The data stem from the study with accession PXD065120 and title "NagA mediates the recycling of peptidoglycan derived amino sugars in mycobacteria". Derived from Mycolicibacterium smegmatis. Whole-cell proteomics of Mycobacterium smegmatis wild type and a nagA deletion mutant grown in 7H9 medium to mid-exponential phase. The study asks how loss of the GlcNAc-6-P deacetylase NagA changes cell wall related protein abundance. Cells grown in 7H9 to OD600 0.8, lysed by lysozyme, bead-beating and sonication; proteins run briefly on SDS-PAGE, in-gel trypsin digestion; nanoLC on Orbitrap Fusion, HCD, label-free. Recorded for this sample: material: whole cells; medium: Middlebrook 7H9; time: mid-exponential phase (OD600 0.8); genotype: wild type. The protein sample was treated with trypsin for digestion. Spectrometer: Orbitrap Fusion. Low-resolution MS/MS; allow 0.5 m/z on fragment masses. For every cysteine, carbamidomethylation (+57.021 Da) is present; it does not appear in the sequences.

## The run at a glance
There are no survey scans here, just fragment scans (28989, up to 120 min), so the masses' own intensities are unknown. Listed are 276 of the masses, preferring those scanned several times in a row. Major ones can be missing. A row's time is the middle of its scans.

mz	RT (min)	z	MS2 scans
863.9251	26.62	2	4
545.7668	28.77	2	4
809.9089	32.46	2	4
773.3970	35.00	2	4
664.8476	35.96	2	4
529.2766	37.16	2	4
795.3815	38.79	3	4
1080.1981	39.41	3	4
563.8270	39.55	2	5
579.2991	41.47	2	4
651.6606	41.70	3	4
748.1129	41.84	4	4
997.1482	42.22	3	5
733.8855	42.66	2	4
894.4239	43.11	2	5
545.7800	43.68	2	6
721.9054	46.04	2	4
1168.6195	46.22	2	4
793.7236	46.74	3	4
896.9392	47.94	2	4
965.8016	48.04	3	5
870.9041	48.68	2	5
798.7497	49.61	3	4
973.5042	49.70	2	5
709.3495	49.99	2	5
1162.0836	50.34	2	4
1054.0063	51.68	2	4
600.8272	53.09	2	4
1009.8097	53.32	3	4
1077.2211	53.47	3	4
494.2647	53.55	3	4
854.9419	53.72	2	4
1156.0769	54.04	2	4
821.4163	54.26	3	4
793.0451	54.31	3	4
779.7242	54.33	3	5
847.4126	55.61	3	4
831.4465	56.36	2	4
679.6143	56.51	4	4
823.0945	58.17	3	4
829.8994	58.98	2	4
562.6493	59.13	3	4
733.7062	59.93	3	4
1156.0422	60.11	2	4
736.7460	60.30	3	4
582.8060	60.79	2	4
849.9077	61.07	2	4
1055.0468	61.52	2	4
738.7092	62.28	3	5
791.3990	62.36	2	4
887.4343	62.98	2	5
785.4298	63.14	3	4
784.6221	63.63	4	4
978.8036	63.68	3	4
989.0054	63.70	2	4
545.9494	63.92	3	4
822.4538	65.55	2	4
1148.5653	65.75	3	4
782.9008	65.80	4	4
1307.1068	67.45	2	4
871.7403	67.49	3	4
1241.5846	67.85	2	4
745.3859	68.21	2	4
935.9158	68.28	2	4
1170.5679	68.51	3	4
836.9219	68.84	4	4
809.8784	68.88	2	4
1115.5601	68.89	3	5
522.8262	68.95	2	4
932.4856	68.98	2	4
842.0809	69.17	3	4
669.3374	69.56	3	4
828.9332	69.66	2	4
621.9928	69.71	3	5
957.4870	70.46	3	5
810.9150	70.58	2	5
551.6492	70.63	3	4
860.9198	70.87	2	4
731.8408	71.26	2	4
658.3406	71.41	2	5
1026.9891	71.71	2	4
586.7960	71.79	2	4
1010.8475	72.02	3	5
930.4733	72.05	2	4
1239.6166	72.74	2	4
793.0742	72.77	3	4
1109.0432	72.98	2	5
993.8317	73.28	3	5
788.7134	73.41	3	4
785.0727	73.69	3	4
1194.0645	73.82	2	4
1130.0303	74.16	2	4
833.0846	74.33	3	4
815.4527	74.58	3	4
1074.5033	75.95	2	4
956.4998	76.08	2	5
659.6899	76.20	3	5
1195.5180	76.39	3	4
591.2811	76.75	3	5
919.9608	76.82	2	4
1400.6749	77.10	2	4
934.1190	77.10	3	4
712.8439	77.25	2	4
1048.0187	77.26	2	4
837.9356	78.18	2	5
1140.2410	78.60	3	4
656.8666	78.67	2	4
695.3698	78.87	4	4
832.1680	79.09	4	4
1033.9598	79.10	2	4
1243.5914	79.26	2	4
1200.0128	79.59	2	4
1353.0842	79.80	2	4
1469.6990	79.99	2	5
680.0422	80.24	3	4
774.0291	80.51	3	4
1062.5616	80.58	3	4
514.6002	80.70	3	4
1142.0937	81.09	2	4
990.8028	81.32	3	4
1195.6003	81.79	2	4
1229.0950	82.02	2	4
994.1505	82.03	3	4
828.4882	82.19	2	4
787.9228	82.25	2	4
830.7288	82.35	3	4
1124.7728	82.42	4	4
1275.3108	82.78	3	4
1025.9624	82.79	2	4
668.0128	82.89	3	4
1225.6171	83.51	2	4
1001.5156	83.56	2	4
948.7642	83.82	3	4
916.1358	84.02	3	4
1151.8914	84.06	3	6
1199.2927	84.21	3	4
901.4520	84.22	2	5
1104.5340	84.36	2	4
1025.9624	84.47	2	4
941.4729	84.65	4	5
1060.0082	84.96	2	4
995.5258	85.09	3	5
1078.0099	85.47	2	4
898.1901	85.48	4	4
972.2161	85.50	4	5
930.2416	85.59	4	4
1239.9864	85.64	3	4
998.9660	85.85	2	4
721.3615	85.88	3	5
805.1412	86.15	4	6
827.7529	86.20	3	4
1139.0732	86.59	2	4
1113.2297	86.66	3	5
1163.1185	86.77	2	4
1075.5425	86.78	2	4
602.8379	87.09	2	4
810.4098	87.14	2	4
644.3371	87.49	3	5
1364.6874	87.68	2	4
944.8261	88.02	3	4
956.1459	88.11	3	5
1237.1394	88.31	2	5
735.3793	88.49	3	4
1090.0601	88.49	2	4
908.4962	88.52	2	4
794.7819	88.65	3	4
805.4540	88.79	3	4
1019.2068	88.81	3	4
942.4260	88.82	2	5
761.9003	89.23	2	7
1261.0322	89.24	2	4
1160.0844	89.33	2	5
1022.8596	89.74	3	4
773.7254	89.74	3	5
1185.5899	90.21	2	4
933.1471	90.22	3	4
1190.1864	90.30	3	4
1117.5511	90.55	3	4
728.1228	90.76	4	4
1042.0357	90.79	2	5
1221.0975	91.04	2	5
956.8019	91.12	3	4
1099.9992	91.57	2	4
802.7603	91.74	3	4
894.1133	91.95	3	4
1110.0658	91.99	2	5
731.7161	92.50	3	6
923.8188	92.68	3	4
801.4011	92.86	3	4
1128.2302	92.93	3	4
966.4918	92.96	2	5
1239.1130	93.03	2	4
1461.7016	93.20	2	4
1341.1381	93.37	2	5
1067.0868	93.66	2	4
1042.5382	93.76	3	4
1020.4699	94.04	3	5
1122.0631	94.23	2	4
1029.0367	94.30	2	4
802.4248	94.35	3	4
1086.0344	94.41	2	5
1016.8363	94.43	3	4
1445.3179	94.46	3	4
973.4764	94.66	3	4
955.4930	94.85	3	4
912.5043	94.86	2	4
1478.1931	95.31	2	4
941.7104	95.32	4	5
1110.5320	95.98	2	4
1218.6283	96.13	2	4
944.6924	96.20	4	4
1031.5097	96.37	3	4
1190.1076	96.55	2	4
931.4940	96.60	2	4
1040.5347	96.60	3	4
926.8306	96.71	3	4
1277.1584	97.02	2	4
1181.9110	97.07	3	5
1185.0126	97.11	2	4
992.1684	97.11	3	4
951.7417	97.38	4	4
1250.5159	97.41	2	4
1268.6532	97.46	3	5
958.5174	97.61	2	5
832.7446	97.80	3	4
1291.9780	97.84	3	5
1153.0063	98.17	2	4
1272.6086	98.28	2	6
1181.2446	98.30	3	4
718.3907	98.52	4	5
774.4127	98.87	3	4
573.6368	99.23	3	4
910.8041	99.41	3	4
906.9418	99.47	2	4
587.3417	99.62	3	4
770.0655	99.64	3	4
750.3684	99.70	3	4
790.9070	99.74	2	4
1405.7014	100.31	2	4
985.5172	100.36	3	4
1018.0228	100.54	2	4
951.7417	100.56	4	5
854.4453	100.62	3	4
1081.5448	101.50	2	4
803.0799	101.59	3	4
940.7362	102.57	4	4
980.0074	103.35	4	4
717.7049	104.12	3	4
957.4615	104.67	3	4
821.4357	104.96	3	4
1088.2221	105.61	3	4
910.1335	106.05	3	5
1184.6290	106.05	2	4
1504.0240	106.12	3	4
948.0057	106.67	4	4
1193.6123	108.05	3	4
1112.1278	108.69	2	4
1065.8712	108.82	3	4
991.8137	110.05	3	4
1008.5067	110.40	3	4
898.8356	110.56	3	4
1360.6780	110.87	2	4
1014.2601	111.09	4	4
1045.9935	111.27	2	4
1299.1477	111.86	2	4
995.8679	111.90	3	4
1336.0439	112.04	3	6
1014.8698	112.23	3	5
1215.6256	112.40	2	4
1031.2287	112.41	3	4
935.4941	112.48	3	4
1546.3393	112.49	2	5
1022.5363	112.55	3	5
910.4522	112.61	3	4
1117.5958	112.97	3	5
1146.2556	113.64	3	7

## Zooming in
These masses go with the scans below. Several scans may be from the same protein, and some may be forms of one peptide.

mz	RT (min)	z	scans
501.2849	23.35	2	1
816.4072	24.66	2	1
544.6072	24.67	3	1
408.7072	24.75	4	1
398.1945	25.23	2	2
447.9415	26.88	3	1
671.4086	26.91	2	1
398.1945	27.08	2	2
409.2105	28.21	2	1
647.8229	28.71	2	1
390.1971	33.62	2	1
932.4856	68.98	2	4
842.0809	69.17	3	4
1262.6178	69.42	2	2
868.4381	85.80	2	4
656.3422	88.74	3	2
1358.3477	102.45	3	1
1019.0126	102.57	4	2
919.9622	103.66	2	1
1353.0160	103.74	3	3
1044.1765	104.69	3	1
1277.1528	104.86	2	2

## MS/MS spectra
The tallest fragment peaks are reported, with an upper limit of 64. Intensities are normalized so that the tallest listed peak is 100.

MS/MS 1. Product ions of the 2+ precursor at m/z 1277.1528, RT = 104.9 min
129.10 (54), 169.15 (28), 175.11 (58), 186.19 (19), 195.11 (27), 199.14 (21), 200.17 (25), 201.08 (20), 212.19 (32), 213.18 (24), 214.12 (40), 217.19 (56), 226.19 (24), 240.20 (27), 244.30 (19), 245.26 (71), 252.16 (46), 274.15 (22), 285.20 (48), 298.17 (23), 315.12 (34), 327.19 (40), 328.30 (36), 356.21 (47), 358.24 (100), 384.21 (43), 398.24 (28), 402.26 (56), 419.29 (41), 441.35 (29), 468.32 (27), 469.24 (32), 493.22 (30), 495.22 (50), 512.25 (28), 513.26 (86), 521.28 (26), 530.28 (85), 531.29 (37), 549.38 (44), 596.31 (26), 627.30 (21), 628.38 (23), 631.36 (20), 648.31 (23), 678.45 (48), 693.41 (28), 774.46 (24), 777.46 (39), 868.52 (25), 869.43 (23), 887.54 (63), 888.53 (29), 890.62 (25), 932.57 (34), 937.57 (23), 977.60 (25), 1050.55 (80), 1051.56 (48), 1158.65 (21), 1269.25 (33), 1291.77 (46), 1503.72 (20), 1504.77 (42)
Possible identities: {"KSEGQPFLYPDNSLSLVENFLR": "almost certain, 99%"}
Assignments:
mz,ion
175.11,y1
199.14,b2-NH3
327.19,b3-H2O
384.21,b4-H2O
402.26,b4
512.25,b5-H2O
513.26,b5-NH3
530.28,b5
531.29,b5 iso1
549.38,y4
627.30,b6
678.45,y5
774.46,b7
777.46,y6
887.54,b8
888.53,b8 iso1
890.62,y7 or y15²⁺
977.60,y8
1050.55,b9
1051.56,b9 iso1
1291.77,y11
1503.72,y13

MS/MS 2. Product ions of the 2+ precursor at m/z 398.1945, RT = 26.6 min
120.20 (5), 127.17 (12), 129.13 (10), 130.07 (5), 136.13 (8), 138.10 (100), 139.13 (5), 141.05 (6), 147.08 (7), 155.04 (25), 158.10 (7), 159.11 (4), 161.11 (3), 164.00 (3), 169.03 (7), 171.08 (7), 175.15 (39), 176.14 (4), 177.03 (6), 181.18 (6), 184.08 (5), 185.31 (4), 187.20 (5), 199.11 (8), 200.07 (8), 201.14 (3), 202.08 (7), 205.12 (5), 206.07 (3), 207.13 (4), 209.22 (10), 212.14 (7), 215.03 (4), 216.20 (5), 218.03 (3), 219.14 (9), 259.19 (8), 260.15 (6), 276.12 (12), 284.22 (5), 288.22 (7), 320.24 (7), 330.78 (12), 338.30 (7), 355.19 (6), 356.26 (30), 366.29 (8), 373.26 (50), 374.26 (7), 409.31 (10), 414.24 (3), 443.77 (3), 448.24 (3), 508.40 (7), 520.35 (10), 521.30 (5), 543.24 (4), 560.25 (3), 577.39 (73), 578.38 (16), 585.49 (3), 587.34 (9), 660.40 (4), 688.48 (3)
Possible identities: {"AM[Oxidation]GFPTR": "almost certain, 99%"}
Assignments:
mz,ion
120.20,immonium F
158.10,y1-NH3
175.15,y1
219.14,b2
276.12,b3 or y2
356.26,y3-NH3
373.26,y3
374.26,y3 iso1
520.35,y4
577.39,y5
578.38,y5 iso1

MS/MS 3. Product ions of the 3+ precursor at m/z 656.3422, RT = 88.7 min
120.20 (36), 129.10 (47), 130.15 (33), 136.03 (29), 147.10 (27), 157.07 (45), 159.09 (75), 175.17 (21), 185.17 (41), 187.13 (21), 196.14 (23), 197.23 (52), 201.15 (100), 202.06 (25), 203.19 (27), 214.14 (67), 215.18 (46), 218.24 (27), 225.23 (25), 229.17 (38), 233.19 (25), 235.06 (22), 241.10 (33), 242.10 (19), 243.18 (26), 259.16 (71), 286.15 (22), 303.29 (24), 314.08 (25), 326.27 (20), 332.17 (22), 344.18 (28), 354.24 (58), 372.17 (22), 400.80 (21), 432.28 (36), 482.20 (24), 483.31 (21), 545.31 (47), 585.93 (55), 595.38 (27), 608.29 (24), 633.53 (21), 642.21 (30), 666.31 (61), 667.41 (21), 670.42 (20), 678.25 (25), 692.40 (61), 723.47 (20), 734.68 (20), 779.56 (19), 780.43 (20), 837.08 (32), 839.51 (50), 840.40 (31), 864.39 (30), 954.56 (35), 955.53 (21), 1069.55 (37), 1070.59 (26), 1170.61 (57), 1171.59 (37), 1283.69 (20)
Possible identities: {"QLEEIALTDDFFIERK": "almost certain, 99%"}
Assignments:
mz,ion
120.20,immonium F
129.10,y1-H2O
147.10,y1
214.14,a2
225.23,b2-NH3
286.15,y2-NH3
303.29,y2
432.28,y3
482.20,b4-H2O
545.31,y4
585.93,y9²⁺
595.38,b5-H2O
633.53,y10-H2O²⁺
642.21,y10²⁺
678.25,y11²⁺
692.40,y5
734.68,y12²⁺
780.43,b7-NH3
839.51,y6
840.40,y6 iso1
954.56,y7
955.53,y7 iso1
1069.55,y8
1070.59,y8 iso1
1170.61,y9
1171.59,y9 iso1
1283.69,y10

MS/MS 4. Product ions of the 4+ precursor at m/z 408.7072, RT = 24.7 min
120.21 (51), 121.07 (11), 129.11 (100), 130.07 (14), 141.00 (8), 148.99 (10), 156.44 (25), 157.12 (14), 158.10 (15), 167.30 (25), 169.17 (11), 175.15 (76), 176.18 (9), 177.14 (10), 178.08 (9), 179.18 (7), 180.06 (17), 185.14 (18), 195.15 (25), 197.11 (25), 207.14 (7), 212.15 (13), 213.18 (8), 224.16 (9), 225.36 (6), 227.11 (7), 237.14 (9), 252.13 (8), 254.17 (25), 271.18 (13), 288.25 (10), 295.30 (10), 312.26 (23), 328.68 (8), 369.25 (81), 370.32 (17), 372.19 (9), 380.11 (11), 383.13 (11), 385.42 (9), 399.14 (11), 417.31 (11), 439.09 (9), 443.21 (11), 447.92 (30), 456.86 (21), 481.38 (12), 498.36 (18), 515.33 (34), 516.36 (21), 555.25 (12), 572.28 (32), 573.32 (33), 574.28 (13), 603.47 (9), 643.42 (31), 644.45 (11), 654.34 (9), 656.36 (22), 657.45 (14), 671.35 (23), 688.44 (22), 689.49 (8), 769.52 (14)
Possible identities: {"NREDGVKLM[Oxidation]GFGHR": "almost certain, 99%"}
Assignments:
mz,ion
120.21,immonium F
158.10,y1-NH3
175.15,y1
254.17,b2-NH3
271.18,b2
312.26,y2
369.25,y3
370.32,y3 iso1
417.31,y7²⁺
456.86,b8²⁺
481.38,y8²⁺
515.33,b4
516.36,y4
555.25,b5-NH3 or y5-H2O
572.28,b5
573.32,y5
574.28,y5 iso1
654.34,b6-NH3
671.35,b6

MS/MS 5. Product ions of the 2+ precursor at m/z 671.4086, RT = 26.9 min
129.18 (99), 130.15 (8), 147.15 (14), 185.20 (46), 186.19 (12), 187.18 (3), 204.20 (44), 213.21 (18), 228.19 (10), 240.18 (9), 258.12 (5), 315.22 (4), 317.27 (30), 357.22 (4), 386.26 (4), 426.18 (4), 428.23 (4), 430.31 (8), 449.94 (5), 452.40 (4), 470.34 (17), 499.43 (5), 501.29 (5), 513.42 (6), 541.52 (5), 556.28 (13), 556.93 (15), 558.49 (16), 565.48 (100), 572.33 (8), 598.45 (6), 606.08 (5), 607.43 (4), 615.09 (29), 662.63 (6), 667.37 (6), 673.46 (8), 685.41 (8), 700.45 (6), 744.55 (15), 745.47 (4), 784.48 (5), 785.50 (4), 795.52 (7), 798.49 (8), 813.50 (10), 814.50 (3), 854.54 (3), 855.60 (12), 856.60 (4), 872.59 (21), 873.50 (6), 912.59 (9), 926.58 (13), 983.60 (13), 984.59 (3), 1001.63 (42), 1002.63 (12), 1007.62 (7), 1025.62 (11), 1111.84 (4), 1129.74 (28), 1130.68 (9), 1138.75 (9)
Possible identities: {"IVKEQADKILGK": "almost certain, 99%"}
Assignments:
mz,ion
129.18,y1-H2O
147.15,y1
185.20,a2
204.20,y2
213.21,b2
317.27,y3
430.31,y4
452.40,b4-H2O
470.34,b4
501.29,y9²⁺
541.52,y5-NH3
558.49,y5
565.48,y10²⁺
598.45,b5
615.09,y11²⁺
662.63,precursor-H2O²⁺
673.46,y6
744.55,y7
745.47,y7 iso1
784.48,b7
854.54,y8-H2O
855.60,y8-NH3
856.60,y8-NH3 iso1
872.59,y8
873.50,y8 iso1
912.59,b8
983.60,y9-H2O
1001.63,y9
1002.63,y9 iso1
1007.62,b9-H2O
1025.62,b9
1111.84,y10-H2O
1129.74,y10
1130.68,y10 iso1
1138.75,b10

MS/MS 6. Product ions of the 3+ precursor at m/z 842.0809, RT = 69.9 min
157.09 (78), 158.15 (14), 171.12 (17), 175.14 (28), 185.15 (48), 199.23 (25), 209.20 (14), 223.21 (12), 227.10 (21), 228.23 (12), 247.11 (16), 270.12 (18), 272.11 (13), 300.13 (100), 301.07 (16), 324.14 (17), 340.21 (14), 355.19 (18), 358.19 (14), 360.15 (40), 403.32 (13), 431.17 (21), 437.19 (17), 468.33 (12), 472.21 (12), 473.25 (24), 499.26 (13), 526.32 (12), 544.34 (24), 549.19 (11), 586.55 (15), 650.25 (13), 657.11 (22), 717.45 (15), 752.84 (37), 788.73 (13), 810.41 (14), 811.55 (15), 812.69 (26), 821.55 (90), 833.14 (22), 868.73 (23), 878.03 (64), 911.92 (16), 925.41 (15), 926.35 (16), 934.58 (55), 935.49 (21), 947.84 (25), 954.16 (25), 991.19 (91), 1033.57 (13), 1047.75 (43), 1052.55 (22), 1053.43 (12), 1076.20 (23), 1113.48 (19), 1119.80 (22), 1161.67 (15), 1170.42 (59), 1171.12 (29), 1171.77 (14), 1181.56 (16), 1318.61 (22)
Possible identities: {"ALDMLLILHADHEQNCSTSTVR": "almost certain, 99%"}
Assignments:
mz,ion
157.09,y1-H2O or a2
175.14,y1
185.15,b2
272.11,a3
300.13,b3
358.19,y3-NH3
431.17,b4
526.32,b5-H2O
544.34,b5
650.25,y6
717.45,y12²⁺
752.84,y13²⁺
810.41,y7
821.55,y14²⁺
878.03,y15²⁺
934.58,y16²⁺
991.19,y17²⁺
1047.75,y18²⁺
1052.55,y9
1053.43,y9 iso1
1170.42,y20²⁺
1181.56,y10
1318.61,y11

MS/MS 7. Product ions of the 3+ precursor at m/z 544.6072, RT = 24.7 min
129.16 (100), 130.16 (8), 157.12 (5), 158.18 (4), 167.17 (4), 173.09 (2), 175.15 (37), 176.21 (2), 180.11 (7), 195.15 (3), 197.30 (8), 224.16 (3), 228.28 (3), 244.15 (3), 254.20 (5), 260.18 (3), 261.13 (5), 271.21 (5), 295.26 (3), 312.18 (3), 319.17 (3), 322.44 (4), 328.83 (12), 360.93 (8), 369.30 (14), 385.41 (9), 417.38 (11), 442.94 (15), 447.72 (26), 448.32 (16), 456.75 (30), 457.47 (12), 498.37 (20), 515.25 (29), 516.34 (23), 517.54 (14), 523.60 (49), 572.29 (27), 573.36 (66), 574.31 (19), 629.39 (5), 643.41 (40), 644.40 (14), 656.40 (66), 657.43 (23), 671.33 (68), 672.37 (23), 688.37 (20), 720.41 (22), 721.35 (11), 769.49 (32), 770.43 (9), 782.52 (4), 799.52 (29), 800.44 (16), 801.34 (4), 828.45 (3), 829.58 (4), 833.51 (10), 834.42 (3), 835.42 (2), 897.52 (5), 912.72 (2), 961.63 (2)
The same neutral mass as scan 4, in a different charge state and at about the same time. Shared peaks include that scan's b6, b8²⁺, y1, y2, y3, y4, y5 and y7²⁺.
Possible identities: {"NREDGVKLM[Oxidation]GFGHR": "almost certain, 99%"}
Assignments:
mz,ion
175.15,y1
254.20,b2-NH3
271.21,b2
295.26,y2-NH3
312.18,y2
360.93,y6²⁺
369.30,y3
417.38,y7²⁺
447.72,b8-H2O²⁺
456.75,b8²⁺
498.37,y4-H2O or b4-NH3
515.25,b4
516.34,y4
572.29,b5
573.36,y5
574.31,y5 iso1
643.41,a6
671.33,b6
672.37,b6 iso1
720.41,y6
721.35,y6 iso1
799.52,b7
800.44,b7 iso1
833.51,y7
834.42,y7 iso1
961.63,y8

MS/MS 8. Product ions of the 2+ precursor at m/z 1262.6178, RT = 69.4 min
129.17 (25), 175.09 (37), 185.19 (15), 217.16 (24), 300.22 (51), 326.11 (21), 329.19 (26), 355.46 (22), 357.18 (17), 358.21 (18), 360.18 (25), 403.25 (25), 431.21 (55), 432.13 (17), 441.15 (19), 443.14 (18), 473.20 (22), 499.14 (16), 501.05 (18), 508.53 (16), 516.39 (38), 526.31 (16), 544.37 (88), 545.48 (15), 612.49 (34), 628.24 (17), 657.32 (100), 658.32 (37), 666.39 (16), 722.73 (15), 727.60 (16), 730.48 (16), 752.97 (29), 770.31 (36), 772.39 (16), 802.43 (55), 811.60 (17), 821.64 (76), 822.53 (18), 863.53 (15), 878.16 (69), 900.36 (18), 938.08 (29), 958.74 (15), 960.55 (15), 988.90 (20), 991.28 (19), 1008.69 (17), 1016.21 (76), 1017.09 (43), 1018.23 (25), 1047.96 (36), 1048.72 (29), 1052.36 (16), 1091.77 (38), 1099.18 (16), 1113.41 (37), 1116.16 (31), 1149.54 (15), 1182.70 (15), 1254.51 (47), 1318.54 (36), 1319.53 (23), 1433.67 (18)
The same neutral mass as scan 6, in a different charge state and at about the same time. Shared peaks include scan 6's y1, y9, y11, y13²⁺, y14²⁺, y15²⁺, y17²⁺ and y18²⁺.
Possible identities: {"ALDMLLILHADHEQNCSTSTVR": "almost certain, 99%"}
Assignments:
mz,ion
175.09,y1
185.19,b2
300.22,b3
357.18,y3-H2O
358.21,y3-NH3
403.25,a4
431.21,b4
432.13,b4 iso1
526.31,b5-H2O
544.37,b5
545.48,b5 iso1
657.32,b6
658.32,b6 iso1
752.97,y13²⁺
770.31,b7
821.64,y14²⁺
878.16,y15²⁺
938.08,b16²⁺
991.28,y17²⁺
1047.96,y18²⁺
1052.36,y9
1091.77,b10
1113.41,y19²⁺
1254.51,precursor-NH3²⁺
1318.54,y11
1319.53,y11 iso1
1433.67,y12

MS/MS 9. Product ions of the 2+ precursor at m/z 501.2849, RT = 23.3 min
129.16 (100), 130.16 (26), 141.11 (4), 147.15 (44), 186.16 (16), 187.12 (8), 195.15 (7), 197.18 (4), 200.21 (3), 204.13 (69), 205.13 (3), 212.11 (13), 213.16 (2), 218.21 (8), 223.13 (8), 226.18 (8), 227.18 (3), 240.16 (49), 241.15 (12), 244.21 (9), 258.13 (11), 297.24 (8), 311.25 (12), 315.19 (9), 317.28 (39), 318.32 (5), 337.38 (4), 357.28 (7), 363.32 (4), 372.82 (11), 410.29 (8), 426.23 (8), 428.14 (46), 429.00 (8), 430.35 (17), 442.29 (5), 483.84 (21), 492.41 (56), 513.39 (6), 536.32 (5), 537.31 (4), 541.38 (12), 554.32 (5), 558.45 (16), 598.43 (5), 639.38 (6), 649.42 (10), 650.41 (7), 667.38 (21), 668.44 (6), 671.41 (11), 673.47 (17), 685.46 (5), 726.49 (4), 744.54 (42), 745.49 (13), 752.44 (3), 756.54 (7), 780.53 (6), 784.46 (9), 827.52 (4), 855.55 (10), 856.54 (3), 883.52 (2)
Compared with scan 5, the neutral mass is about 340.25 Da lighter. Shared peaks include scan 5's y1, y2, y3, y4, y5, y6 and y7. Moved by the same mass: scan 5's b5 to 258.13 (b2 here), b9 to 685.46 (b6 here).
Possible identities: {"EQADKILGK": "almost certain, 99%"}
Assignments:
mz,ion
129.16,y1-H2O
147.15,y1
186.16,y2-H2O
204.13,y2
240.16,b2-H2O
258.13,b2
311.25,b3-H2O
317.28,y3
337.38,y6²⁺
372.82,y7²⁺
426.23,b4-H2O
430.35,y4
492.41,precursor-H2O²⁺
541.38,y5-NH3
554.32,b5-H2O
558.45,y5
667.38,b6-H2O
673.47,y6
685.46,b6
726.49,y7-H2O
744.54,y7
745.49,y7 iso1
780.53,b7-H2O
827.52,a8
855.55,b8 or y8-NH3

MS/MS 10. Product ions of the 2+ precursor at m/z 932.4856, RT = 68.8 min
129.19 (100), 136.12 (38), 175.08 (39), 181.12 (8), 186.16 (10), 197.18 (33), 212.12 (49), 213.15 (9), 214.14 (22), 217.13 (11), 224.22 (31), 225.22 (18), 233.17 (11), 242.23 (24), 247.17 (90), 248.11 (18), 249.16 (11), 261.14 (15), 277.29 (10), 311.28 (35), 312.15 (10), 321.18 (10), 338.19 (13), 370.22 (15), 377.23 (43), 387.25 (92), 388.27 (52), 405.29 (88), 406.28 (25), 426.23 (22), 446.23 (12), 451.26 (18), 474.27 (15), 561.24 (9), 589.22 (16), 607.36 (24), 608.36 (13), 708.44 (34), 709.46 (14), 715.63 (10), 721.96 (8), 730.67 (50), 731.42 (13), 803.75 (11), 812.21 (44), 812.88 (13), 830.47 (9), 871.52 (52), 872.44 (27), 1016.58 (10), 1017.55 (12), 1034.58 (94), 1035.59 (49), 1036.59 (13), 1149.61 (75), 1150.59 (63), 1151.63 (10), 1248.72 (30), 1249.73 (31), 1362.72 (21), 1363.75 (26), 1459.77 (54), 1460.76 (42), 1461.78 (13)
Possible identities: {"KLYPNVDYYTGVIYR": "almost certain, 99%"}
Assignments:
mz,ion
136.12,immonium Y
175.08,y1
214.14,a2
224.22,b2-H2O
242.23,b2
321.18,y2-NH3
338.19,y2
377.23,a3
387.25,b3-H2O
405.29,b3
406.28,b3 iso1
451.26,y3
474.27,a4
607.36,y5
708.44,y6
709.46,y6 iso1
715.63,b6
730.67,y12²⁺
812.21,y13²⁺
830.47,b7
871.52,y7
872.44,y7 iso1
1016.58,y8-H2O
1017.55,y8-NH3
1034.58,y8
1035.59,y8 iso1
1149.61,y9
1150.59,y9 iso1
1248.72,y10
1362.72,y11
1459.77,y12
1460.76,y12 iso1

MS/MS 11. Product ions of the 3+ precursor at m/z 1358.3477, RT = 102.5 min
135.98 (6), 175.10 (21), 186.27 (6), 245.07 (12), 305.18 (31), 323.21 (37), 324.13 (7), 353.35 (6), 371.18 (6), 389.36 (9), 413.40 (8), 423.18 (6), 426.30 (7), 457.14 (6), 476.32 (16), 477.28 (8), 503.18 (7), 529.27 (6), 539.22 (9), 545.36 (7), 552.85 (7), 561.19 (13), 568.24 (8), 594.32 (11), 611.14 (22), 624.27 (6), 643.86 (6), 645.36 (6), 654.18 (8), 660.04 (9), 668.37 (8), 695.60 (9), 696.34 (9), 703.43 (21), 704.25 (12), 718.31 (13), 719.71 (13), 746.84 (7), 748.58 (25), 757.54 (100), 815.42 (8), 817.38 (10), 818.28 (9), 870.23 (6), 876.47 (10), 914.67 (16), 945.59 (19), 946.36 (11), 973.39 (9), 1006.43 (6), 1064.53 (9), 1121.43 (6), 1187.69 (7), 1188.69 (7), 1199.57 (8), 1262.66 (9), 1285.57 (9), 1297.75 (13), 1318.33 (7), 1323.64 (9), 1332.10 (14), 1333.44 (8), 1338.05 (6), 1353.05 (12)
Possible identities: {"NAHPM[Oxidation]PVLSSAVNALSAYYQDSLDPLDNKQVELSTIR": "highly likely, 90%"}
Assignments:
mz,ion
135.98,immonium Y
175.10,y1
305.18,b3-H2O
323.21,b3
371.18,y3-H2O
389.36,y3
476.32,y4
561.19,b11²⁺
594.32,y10²⁺
611.14,b12²⁺
703.43,b14²⁺
718.31,y6
817.38,y7
876.47,b8
914.67,y16²⁺
945.59,y8
1121.43,b11
1187.69,y10
1262.66,b35³⁺

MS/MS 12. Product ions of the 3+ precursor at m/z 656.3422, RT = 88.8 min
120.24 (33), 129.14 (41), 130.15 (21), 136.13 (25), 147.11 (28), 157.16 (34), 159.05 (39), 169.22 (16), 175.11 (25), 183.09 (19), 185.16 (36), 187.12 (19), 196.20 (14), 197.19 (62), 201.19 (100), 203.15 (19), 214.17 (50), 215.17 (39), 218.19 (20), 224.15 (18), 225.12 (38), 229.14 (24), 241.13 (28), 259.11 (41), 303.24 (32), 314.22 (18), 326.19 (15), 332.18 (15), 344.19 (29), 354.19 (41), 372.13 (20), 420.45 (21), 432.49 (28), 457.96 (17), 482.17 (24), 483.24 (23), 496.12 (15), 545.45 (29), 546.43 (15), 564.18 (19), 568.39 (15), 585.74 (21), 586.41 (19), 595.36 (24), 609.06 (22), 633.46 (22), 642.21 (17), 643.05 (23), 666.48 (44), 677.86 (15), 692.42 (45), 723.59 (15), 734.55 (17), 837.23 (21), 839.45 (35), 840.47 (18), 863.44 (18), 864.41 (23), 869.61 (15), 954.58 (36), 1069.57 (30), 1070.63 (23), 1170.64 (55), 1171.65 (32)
Same precursor as scan 3 and at about the same time. The peaks in common include that scan's y5, y6, y7, y8, y9, y9²⁺, y11²⁺ and y12²⁺.
Possible identities: {"QLEEIALTDDFFIERK": "almost certain, 99%"}
Assignments:
mz,ion
120.24,immonium F
129.14,y1-H2O
147.11,y1
214.17,a2
224.15,b2-H2O
225.12,b2-NH3
303.24,y2
354.19,b3-NH3
420.45,y6²⁺
482.17,b4-H2O
545.45,y4
585.74,y9²⁺
595.36,b5-H2O
633.46,y10-H2O²⁺
677.86,y11²⁺
692.42,y5
734.55,y12²⁺
839.45,y6
840.47,y6 iso1
863.44,y14²⁺
954.58,y7
1069.57,y8
1070.63,y8 iso1
1170.64,y9
1171.65,y9 iso1

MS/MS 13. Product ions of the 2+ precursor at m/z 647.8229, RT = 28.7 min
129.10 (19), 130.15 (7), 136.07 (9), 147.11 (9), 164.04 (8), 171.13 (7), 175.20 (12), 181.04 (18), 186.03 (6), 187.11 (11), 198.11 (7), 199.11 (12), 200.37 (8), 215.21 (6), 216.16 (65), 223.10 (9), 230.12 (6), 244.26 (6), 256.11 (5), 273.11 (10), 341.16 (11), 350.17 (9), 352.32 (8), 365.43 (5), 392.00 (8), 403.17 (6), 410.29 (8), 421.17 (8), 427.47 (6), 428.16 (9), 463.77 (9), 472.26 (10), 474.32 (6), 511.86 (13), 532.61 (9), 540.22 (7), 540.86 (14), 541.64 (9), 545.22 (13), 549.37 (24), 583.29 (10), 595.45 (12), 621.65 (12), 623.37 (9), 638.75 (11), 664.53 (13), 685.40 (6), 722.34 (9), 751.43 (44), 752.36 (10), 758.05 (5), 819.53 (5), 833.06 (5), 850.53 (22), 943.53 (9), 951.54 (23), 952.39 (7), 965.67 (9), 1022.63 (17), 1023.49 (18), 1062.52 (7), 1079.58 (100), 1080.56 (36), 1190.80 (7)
Possible identities: {"SQGGDVSDFVRK": "almost certain, 99%"}
Assignments:
mz,ion
129.10,y1-H2O
147.11,y1
198.11,b2-H2O
199.11,b2-NH3
216.16,b2
256.11,b3-NH3
273.11,b3
428.16,b5-NH3
474.32,y8-H2O²⁺
511.86,y9²⁺
540.22,y10²⁺
549.37,y4
595.45,y11-H2O²⁺
638.75,precursor-H2O²⁺
664.53,y5
751.43,y6
752.36,y6 iso1
850.53,y7
965.67,y8
1022.63,y9
1062.52,y10-NH3
1079.58,y10
1080.56,y10 iso1

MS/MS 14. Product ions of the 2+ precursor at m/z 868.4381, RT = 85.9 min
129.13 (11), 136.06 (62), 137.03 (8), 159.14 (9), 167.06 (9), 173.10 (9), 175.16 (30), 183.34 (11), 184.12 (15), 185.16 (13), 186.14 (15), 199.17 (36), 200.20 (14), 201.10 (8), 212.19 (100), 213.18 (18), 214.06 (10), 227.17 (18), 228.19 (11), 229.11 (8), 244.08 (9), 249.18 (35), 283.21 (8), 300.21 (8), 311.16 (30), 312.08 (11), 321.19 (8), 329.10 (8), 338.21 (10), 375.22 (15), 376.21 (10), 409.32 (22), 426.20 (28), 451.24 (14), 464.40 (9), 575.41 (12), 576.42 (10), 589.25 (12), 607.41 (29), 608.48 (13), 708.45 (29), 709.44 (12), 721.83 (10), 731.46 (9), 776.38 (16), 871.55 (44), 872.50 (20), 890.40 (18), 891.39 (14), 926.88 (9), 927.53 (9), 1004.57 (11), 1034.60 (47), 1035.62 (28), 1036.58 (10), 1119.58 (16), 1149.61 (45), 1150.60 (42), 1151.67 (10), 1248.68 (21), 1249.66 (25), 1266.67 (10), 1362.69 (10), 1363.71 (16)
Against scan 10, the neutral mass is about 128.10 Da lighter. Recurring here: that scan's y3, y5, y6, y7, y8, y9, y10 and y11.
Possible identities: {"LYPNVDYYTGVIYR": "almost certain, 99%"}
Assignments:
mz,ion
136.06,immonium Y
175.16,y1
249.18,a2
321.19,y2-NH3
338.21,y2
451.24,y3
575.41,y9²⁺
607.41,y5
608.48,y5 iso1
708.45,y6
709.44,y6 iso1
871.55,y7
872.50,y7 iso1
1034.60,y8
1035.62,y8 iso1
1149.61,y9
1248.68,y10
1362.69,y11

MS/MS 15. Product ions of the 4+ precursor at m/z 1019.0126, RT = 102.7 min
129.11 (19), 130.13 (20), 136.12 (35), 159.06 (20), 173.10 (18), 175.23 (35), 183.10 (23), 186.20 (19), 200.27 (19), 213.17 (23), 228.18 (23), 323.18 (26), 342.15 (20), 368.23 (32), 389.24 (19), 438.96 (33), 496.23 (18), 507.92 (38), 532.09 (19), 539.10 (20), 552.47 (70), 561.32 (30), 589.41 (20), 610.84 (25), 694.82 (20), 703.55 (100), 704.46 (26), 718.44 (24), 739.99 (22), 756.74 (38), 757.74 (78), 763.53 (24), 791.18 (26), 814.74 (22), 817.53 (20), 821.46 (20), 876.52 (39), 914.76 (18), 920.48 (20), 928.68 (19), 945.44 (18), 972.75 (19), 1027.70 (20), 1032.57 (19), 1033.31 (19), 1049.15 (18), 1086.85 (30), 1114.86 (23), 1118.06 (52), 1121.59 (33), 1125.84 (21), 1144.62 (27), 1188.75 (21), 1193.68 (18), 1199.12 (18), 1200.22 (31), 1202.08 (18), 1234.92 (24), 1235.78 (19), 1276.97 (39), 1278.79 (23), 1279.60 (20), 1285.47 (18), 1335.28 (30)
Same neutral mass as scan 11, at another charge and at about the same time. Recurring here: that scan's b11²⁺, b12²⁺, b14²⁺, y1, y3, y6, y7 and y16²⁺.
Possible identities: {"NAHPM[Oxidation]PVLSSAVNALSAYYQDSLDPLDNKQVELSTIR": "almost certain, 99%"}
Assignments:
mz,ion
136.12,immonium Y
175.23,y1
186.20,b2
323.18,b3
389.24,y3
438.96,b8²⁺
561.32,b11²⁺
589.41,y5
610.84,b12²⁺
703.55,b14²⁺
718.44,y6
763.53,b7
814.74,y14²⁺
817.53,y7
876.52,b8
914.76,y16²⁺
920.48,b18²⁺
945.44,y8 or b9-H2O
1032.57,b10-H2O
1118.06,y19²⁺
1121.59,b11
1199.12,y20²⁺
1200.22,b33³⁺
1234.92,y21²⁺

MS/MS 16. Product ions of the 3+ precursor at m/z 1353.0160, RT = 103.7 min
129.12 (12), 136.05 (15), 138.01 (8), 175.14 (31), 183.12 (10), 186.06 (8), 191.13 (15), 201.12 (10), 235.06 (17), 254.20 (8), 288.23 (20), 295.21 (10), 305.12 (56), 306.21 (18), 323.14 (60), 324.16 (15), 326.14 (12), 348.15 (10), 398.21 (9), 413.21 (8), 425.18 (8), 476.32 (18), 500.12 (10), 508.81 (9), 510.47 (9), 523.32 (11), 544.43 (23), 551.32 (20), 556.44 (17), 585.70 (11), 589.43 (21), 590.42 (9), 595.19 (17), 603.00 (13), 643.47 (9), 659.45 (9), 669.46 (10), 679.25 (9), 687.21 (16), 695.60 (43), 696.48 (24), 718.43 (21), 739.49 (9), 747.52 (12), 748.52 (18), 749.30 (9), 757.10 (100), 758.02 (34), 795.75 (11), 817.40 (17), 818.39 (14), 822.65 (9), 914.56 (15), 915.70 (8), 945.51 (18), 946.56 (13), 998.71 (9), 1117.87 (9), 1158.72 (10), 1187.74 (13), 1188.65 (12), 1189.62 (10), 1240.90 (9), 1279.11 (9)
Compared with scan 11, the neutral mass is about 16.00 Da lighter. Shared peaks include scan 11's b3, y1, y4, y6, y7, y8, y10 and y16²⁺. Moved by the same mass, divided by the ion's charge: scan 11's b12²⁺ to 603.00, b14²⁺ to 695.60.
Possible identities: {"NAHPMPVLSSAVNALSAYYQDSLDPLDNKQVELSTIR": "almost certain, 99%"}
Assignments:
mz,ion
136.05,immonium Y
175.14,y1
186.06,b2
288.23,y2
295.21,a3 or y5²⁺
305.12,b3-H2O
323.14,b3
476.32,y4
551.32,b5
589.43,y5
590.42,y5 iso1
603.00,b12²⁺
695.60,b14²⁺
718.43,y6
747.52,b7
757.10,y13²⁺
817.40,y7
914.56,y16²⁺
945.51,y8
946.56,y8 iso1
1117.87,y19²⁺
1187.74,y10
1188.65,y10 iso1

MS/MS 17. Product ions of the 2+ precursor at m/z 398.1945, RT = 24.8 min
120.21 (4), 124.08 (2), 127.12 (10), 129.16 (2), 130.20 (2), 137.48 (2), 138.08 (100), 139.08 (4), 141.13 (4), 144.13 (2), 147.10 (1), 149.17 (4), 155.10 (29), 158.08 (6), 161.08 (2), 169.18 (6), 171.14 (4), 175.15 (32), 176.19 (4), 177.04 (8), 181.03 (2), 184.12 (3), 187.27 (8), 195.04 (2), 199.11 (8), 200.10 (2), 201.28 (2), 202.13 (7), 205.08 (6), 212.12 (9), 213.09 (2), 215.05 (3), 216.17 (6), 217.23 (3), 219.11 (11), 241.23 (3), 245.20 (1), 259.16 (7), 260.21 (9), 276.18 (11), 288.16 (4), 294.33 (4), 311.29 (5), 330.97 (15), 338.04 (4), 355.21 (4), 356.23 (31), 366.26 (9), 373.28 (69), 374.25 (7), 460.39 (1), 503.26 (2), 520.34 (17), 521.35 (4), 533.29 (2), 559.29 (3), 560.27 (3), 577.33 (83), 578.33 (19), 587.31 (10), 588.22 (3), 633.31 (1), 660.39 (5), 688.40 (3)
Same precursor as scan 2, but 2 min earlier. Shared peaks include scan 2's b2, y1, y3, y4 and y5.
Possible identities: {"AM[Oxidation]GFPTR": "almost certain, 99%"}
Assignments:
mz,ion
120.21,immonium F
175.15,y1
219.11,b2
276.18,b3 or y2
355.21,y3-H2O
356.23,y3-NH3
373.28,y3
374.25,y3 iso1
520.34,y4
521.35,y4 iso1
559.29,y5-H2O
577.33,y5
578.33,y5 iso1

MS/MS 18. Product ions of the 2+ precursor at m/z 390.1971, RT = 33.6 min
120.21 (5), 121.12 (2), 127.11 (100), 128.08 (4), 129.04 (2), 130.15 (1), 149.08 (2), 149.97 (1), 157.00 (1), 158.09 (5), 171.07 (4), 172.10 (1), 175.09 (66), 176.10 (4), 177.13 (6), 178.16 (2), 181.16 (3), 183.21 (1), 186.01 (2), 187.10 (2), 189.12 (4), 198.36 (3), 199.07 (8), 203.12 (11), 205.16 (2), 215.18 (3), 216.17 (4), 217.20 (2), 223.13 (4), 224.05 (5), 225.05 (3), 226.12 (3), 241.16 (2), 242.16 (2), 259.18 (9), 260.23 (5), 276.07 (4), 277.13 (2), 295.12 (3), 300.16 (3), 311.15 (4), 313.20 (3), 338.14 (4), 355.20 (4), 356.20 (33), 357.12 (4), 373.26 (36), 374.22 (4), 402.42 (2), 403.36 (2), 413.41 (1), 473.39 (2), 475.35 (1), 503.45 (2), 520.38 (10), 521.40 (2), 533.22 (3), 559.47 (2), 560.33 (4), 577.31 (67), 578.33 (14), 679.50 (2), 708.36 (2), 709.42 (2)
Relative to scan 2, the neutral mass is about 15.99 Da lighter. Recurring here: that scan's y3, y4 and y5. Moved by the same mass: that scan's b2 to 203.12.
Possible identities: {"AMGFPTR": "almost certain, 99%"}
Assignments:
mz,ion
120.21,immonium F
158.09,y1-NH3
175.09,a2 or y1
203.12,b2
259.18,y2-NH3
356.20,y3-NH3
357.12,y3-NH3 iso1
373.26,y3
374.22,y3 iso1
520.38,y4
521.40,y4 iso1
560.33,y5-NH3
577.31,y5
578.33,y5 iso1
708.36,y6

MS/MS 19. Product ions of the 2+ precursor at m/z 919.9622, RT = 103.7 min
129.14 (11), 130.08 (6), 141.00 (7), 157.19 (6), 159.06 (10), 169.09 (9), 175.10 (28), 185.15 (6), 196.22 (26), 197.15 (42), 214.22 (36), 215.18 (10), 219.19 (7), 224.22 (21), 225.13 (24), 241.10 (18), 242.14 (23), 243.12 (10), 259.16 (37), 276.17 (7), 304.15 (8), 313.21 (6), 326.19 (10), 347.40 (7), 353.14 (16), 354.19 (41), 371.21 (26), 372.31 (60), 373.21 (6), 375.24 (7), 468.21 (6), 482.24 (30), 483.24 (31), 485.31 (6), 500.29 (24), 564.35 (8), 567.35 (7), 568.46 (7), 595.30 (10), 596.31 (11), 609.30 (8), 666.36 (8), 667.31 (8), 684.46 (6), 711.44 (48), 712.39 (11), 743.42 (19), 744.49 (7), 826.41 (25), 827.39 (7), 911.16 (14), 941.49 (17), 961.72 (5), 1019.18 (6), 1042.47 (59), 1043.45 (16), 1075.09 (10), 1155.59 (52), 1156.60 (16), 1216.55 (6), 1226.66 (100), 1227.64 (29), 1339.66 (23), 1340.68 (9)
Relative to scan 3, this peptide measures about 128.09 Da lighter. Moved by the same mass: scan 3's y2 to 175.10 (y1 here), y3 to 304.15 (y2 here), y5 to 564.35 (y4 here), y6 to 711.44 (y5 here), y7 to 826.41 (y6 here).
Possible identities: {"QLEEIALTDDFFIER": "almost certain, 99%"}
Assignments:
mz,ion
157.19,y1-H2O
175.10,y1
214.22,a2
224.22,b2-H2O
225.13,b2-NH3
242.14,b2
304.15,y2
353.14,b3-H2O
354.19,b3-NH3
371.21,b3
482.24,b4-H2O
483.24,b4-NH3
500.29,b4
564.35,y4
595.30,b5-H2O
596.31,b5-NH3
666.36,b6-H2O
684.46,b6
711.44,y5
712.39,y5 iso1
826.41,y6
827.39,y6 iso1
911.16,precursor-H2O²⁺
941.49,y7
1042.47,y8
1043.45,y8 iso1
1155.59,y9
1156.60,y9 iso1
1226.66,y10
1227.64,y10 iso1
1339.66,y11
1340.68,y11 iso1

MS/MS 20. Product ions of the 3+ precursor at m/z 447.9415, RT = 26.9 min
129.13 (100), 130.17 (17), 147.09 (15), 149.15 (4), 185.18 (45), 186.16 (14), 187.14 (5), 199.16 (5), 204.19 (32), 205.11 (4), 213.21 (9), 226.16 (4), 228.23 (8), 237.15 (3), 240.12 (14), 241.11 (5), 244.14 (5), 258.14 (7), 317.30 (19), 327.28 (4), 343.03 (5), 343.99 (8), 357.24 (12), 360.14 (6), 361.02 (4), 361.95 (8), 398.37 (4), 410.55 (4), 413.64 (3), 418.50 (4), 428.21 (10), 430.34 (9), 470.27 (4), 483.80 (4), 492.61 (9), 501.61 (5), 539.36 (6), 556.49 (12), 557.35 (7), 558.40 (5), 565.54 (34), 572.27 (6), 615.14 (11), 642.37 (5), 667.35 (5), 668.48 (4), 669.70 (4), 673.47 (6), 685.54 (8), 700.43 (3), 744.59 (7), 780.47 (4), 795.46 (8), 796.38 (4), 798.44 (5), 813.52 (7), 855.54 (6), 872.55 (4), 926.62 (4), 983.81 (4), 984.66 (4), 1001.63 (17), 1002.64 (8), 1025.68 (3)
The same neutral mass as scan 5, at another charge and at about the same time. Shared peaks include scan 5's y3, y4, y6, y7, y8, y9, y10²⁺ and y11²⁺.
Possible identities: {"IVKEQADKILGK": "almost certain, 99%"}
Assignments:
mz,ion
129.13,y1-H2O
147.09,y1
185.18,a2
204.19,y2
213.21,b2
317.30,y3
430.34,y4
470.27,b4
556.49,y10-H2O²⁺
565.54,y10²⁺
615.14,y11²⁺
673.47,y6
744.59,y7
855.54,y8-NH3
872.55,y8
1001.63,y9
1002.64,y9 iso1
1025.68,b9

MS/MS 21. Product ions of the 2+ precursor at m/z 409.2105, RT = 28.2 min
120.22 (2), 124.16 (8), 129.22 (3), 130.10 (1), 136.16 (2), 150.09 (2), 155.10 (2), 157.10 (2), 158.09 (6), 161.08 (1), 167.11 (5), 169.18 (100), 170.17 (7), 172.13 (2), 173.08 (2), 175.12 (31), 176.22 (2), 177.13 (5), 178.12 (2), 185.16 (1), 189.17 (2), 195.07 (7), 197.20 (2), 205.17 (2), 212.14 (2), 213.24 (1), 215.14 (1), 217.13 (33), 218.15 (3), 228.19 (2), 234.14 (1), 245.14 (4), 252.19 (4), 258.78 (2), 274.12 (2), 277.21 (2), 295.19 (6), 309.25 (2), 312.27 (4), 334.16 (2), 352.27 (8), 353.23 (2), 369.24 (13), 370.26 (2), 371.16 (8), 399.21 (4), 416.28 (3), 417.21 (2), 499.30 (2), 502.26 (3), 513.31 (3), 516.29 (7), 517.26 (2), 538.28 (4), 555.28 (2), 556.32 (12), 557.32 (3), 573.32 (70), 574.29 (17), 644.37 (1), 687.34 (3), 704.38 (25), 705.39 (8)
Against scan 4, the neutral mass is about 814.39 Da lighter. The peaks in common include that scan's y1, y2, y3, y4 and y5.
Possible identities: {"LMGFGHR": "almost certain, 99%"}
Assignments:
mz,ion
120.22,immonium F
158.09,y1-NH3
175.12,y1
217.13,a2
245.14,b2
274.12,a3
295.19,y2-NH3
312.27,y2
352.27,y3-NH3
353.23,y3-NH3 iso1
369.24,y3
370.26,y3 iso1
516.29,y4
517.26,y4 iso1
555.28,y5-H2O
556.32,y5-NH3
557.32,y5-NH3 iso1
573.32,y5
574.29,y5 iso1
687.34,y6-NH3
704.38,y6
705.39,y6 iso1

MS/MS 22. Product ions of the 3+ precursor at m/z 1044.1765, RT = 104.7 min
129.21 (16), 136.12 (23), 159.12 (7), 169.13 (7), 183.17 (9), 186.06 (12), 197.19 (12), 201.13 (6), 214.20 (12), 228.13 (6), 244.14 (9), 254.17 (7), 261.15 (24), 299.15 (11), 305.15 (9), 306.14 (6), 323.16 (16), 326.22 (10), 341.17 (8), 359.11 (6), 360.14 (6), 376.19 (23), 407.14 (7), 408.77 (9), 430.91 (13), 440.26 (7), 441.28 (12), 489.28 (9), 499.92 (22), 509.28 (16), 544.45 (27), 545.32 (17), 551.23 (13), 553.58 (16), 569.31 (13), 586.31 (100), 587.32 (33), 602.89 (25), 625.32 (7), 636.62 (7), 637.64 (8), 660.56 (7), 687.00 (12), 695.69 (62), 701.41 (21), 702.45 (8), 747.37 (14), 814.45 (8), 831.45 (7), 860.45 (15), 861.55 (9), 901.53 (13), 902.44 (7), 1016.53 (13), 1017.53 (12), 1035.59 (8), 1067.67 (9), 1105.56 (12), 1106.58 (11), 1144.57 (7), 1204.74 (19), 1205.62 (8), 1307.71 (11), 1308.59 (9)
Relative to scan 16, this peptide measures about 926.52 Da lighter. The peaks in common include that scan's b2, b3, b5, b7, b12²⁺ and b14²⁺. Shifted by that mass: scan 16's y10 to 261.15 (y2 here).
Possible identities: {"NAHPMPVLSSAVNALSAYYQDSLDPLDNK": "almost certain, 99%"}
Assignments:
mz,ion
136.12,immonium Y
169.13,b2-NH3
186.06,b2
244.14,y2-NH3
261.15,y2
305.15,b3-H2O
323.16,b3
359.11,y3-NH3
376.19,y3
430.91,b8²⁺
489.28,y4
551.23,b5
553.58,b11²⁺
569.31,y5-NH3
586.31,y5
587.32,y5 iso1
602.89,b12²⁺
695.69,b14²⁺
701.41,y6
702.45,y6 iso1
747.37,b7
814.45,y7
860.45,b8
861.55,b8 iso1
901.53,y8
902.44,y8 iso1
1016.53,y9
1105.56,b11
1144.57,y10
1204.74,b12
1205.62,b12 iso1
1307.71,y11
1308.59,y11 iso1

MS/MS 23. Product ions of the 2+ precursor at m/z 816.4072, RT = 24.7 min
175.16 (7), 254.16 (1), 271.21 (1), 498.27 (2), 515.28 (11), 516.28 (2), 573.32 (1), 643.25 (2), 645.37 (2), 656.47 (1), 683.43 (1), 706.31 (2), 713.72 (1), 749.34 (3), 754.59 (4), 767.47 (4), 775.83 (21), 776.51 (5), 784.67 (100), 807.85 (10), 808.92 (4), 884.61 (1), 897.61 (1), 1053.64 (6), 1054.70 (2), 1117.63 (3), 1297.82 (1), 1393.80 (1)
The same neutral mass as scan 7, at another charge and at about the same time. The peaks in common include scan 7's b2, b4, y1 and y5.
Possible identities: {"NREDGVKLM[Oxidation]GFGHR": "highly likely, 90%"}
Assignments:
mz,ion
175.16,y1
254.16,b2-NH3
271.21,b2
515.28,b4
573.32,y5
1117.63,y10

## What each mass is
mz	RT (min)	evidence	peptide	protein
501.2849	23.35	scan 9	EQADKILGK	gltA
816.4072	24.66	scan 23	NREDGVKLM[Oxidation]GFGHR	gltA
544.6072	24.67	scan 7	NREDGVKLM[Oxidation]GFGHR	gltA
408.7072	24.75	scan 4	NREDGVKLM[Oxidation]GFGHR	gltA
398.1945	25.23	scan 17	AM[Oxidation]GFPTR	gltA
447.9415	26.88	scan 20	IVKEQADKILGK	gltA
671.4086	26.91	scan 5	IVKEQADKILGK	gltA
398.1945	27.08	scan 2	AM[Oxidation]GFPTR	gltA
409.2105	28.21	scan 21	LMGFGHR	gltA
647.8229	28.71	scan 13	SQGGDVSDFVRK	gltA
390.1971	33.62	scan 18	AMGFPTR	gltA
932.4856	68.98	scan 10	KLYPNVDYYTGVIYR	gltA
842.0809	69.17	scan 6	ALDMLLILHADHEQNCSTSTVR	gltA
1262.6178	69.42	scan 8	ALDMLLILHADHEQNCSTSTVR	gltA
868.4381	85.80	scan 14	LYPNVDYYTGVIYR	gltA
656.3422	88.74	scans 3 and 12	QLEEIALTDDFFIERK	gltA
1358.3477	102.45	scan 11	NAHPM[Oxidation]PVLSSAVNALSAYYQDSLDPLDNKQVELSTIR	gltA
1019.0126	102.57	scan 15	NAHPM[Oxidation]PVLSSAVNALSAYYQDSLDPLDNKQVELSTIR	gltA
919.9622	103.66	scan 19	QLEEIALTDDFFIER	gltA
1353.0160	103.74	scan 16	NAHPMPVLSSAVNALSAYYQDSLDPLDNKQVELSTIR	gltA
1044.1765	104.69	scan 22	NAHPMPVLSSAVNALSAYYQDSLDPLDNK	gltA
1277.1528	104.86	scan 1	KSEGQPFLYPDNSLSLVENFLR	gltA

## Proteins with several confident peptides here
- Scans 1, 2, 3, 4, 5, 6, 7, 8, 9, 10, 11, 12, 13, 14, 15, 16, 17, 18, 19, 20, 21, 22 and 23: 14 peptides of Citrate synthase (gltA, A0R417). These scans cover residues 134-170, 185-206, 225-246, 287-298, 301-314, 325-336 and 349-385 of its 434 residues.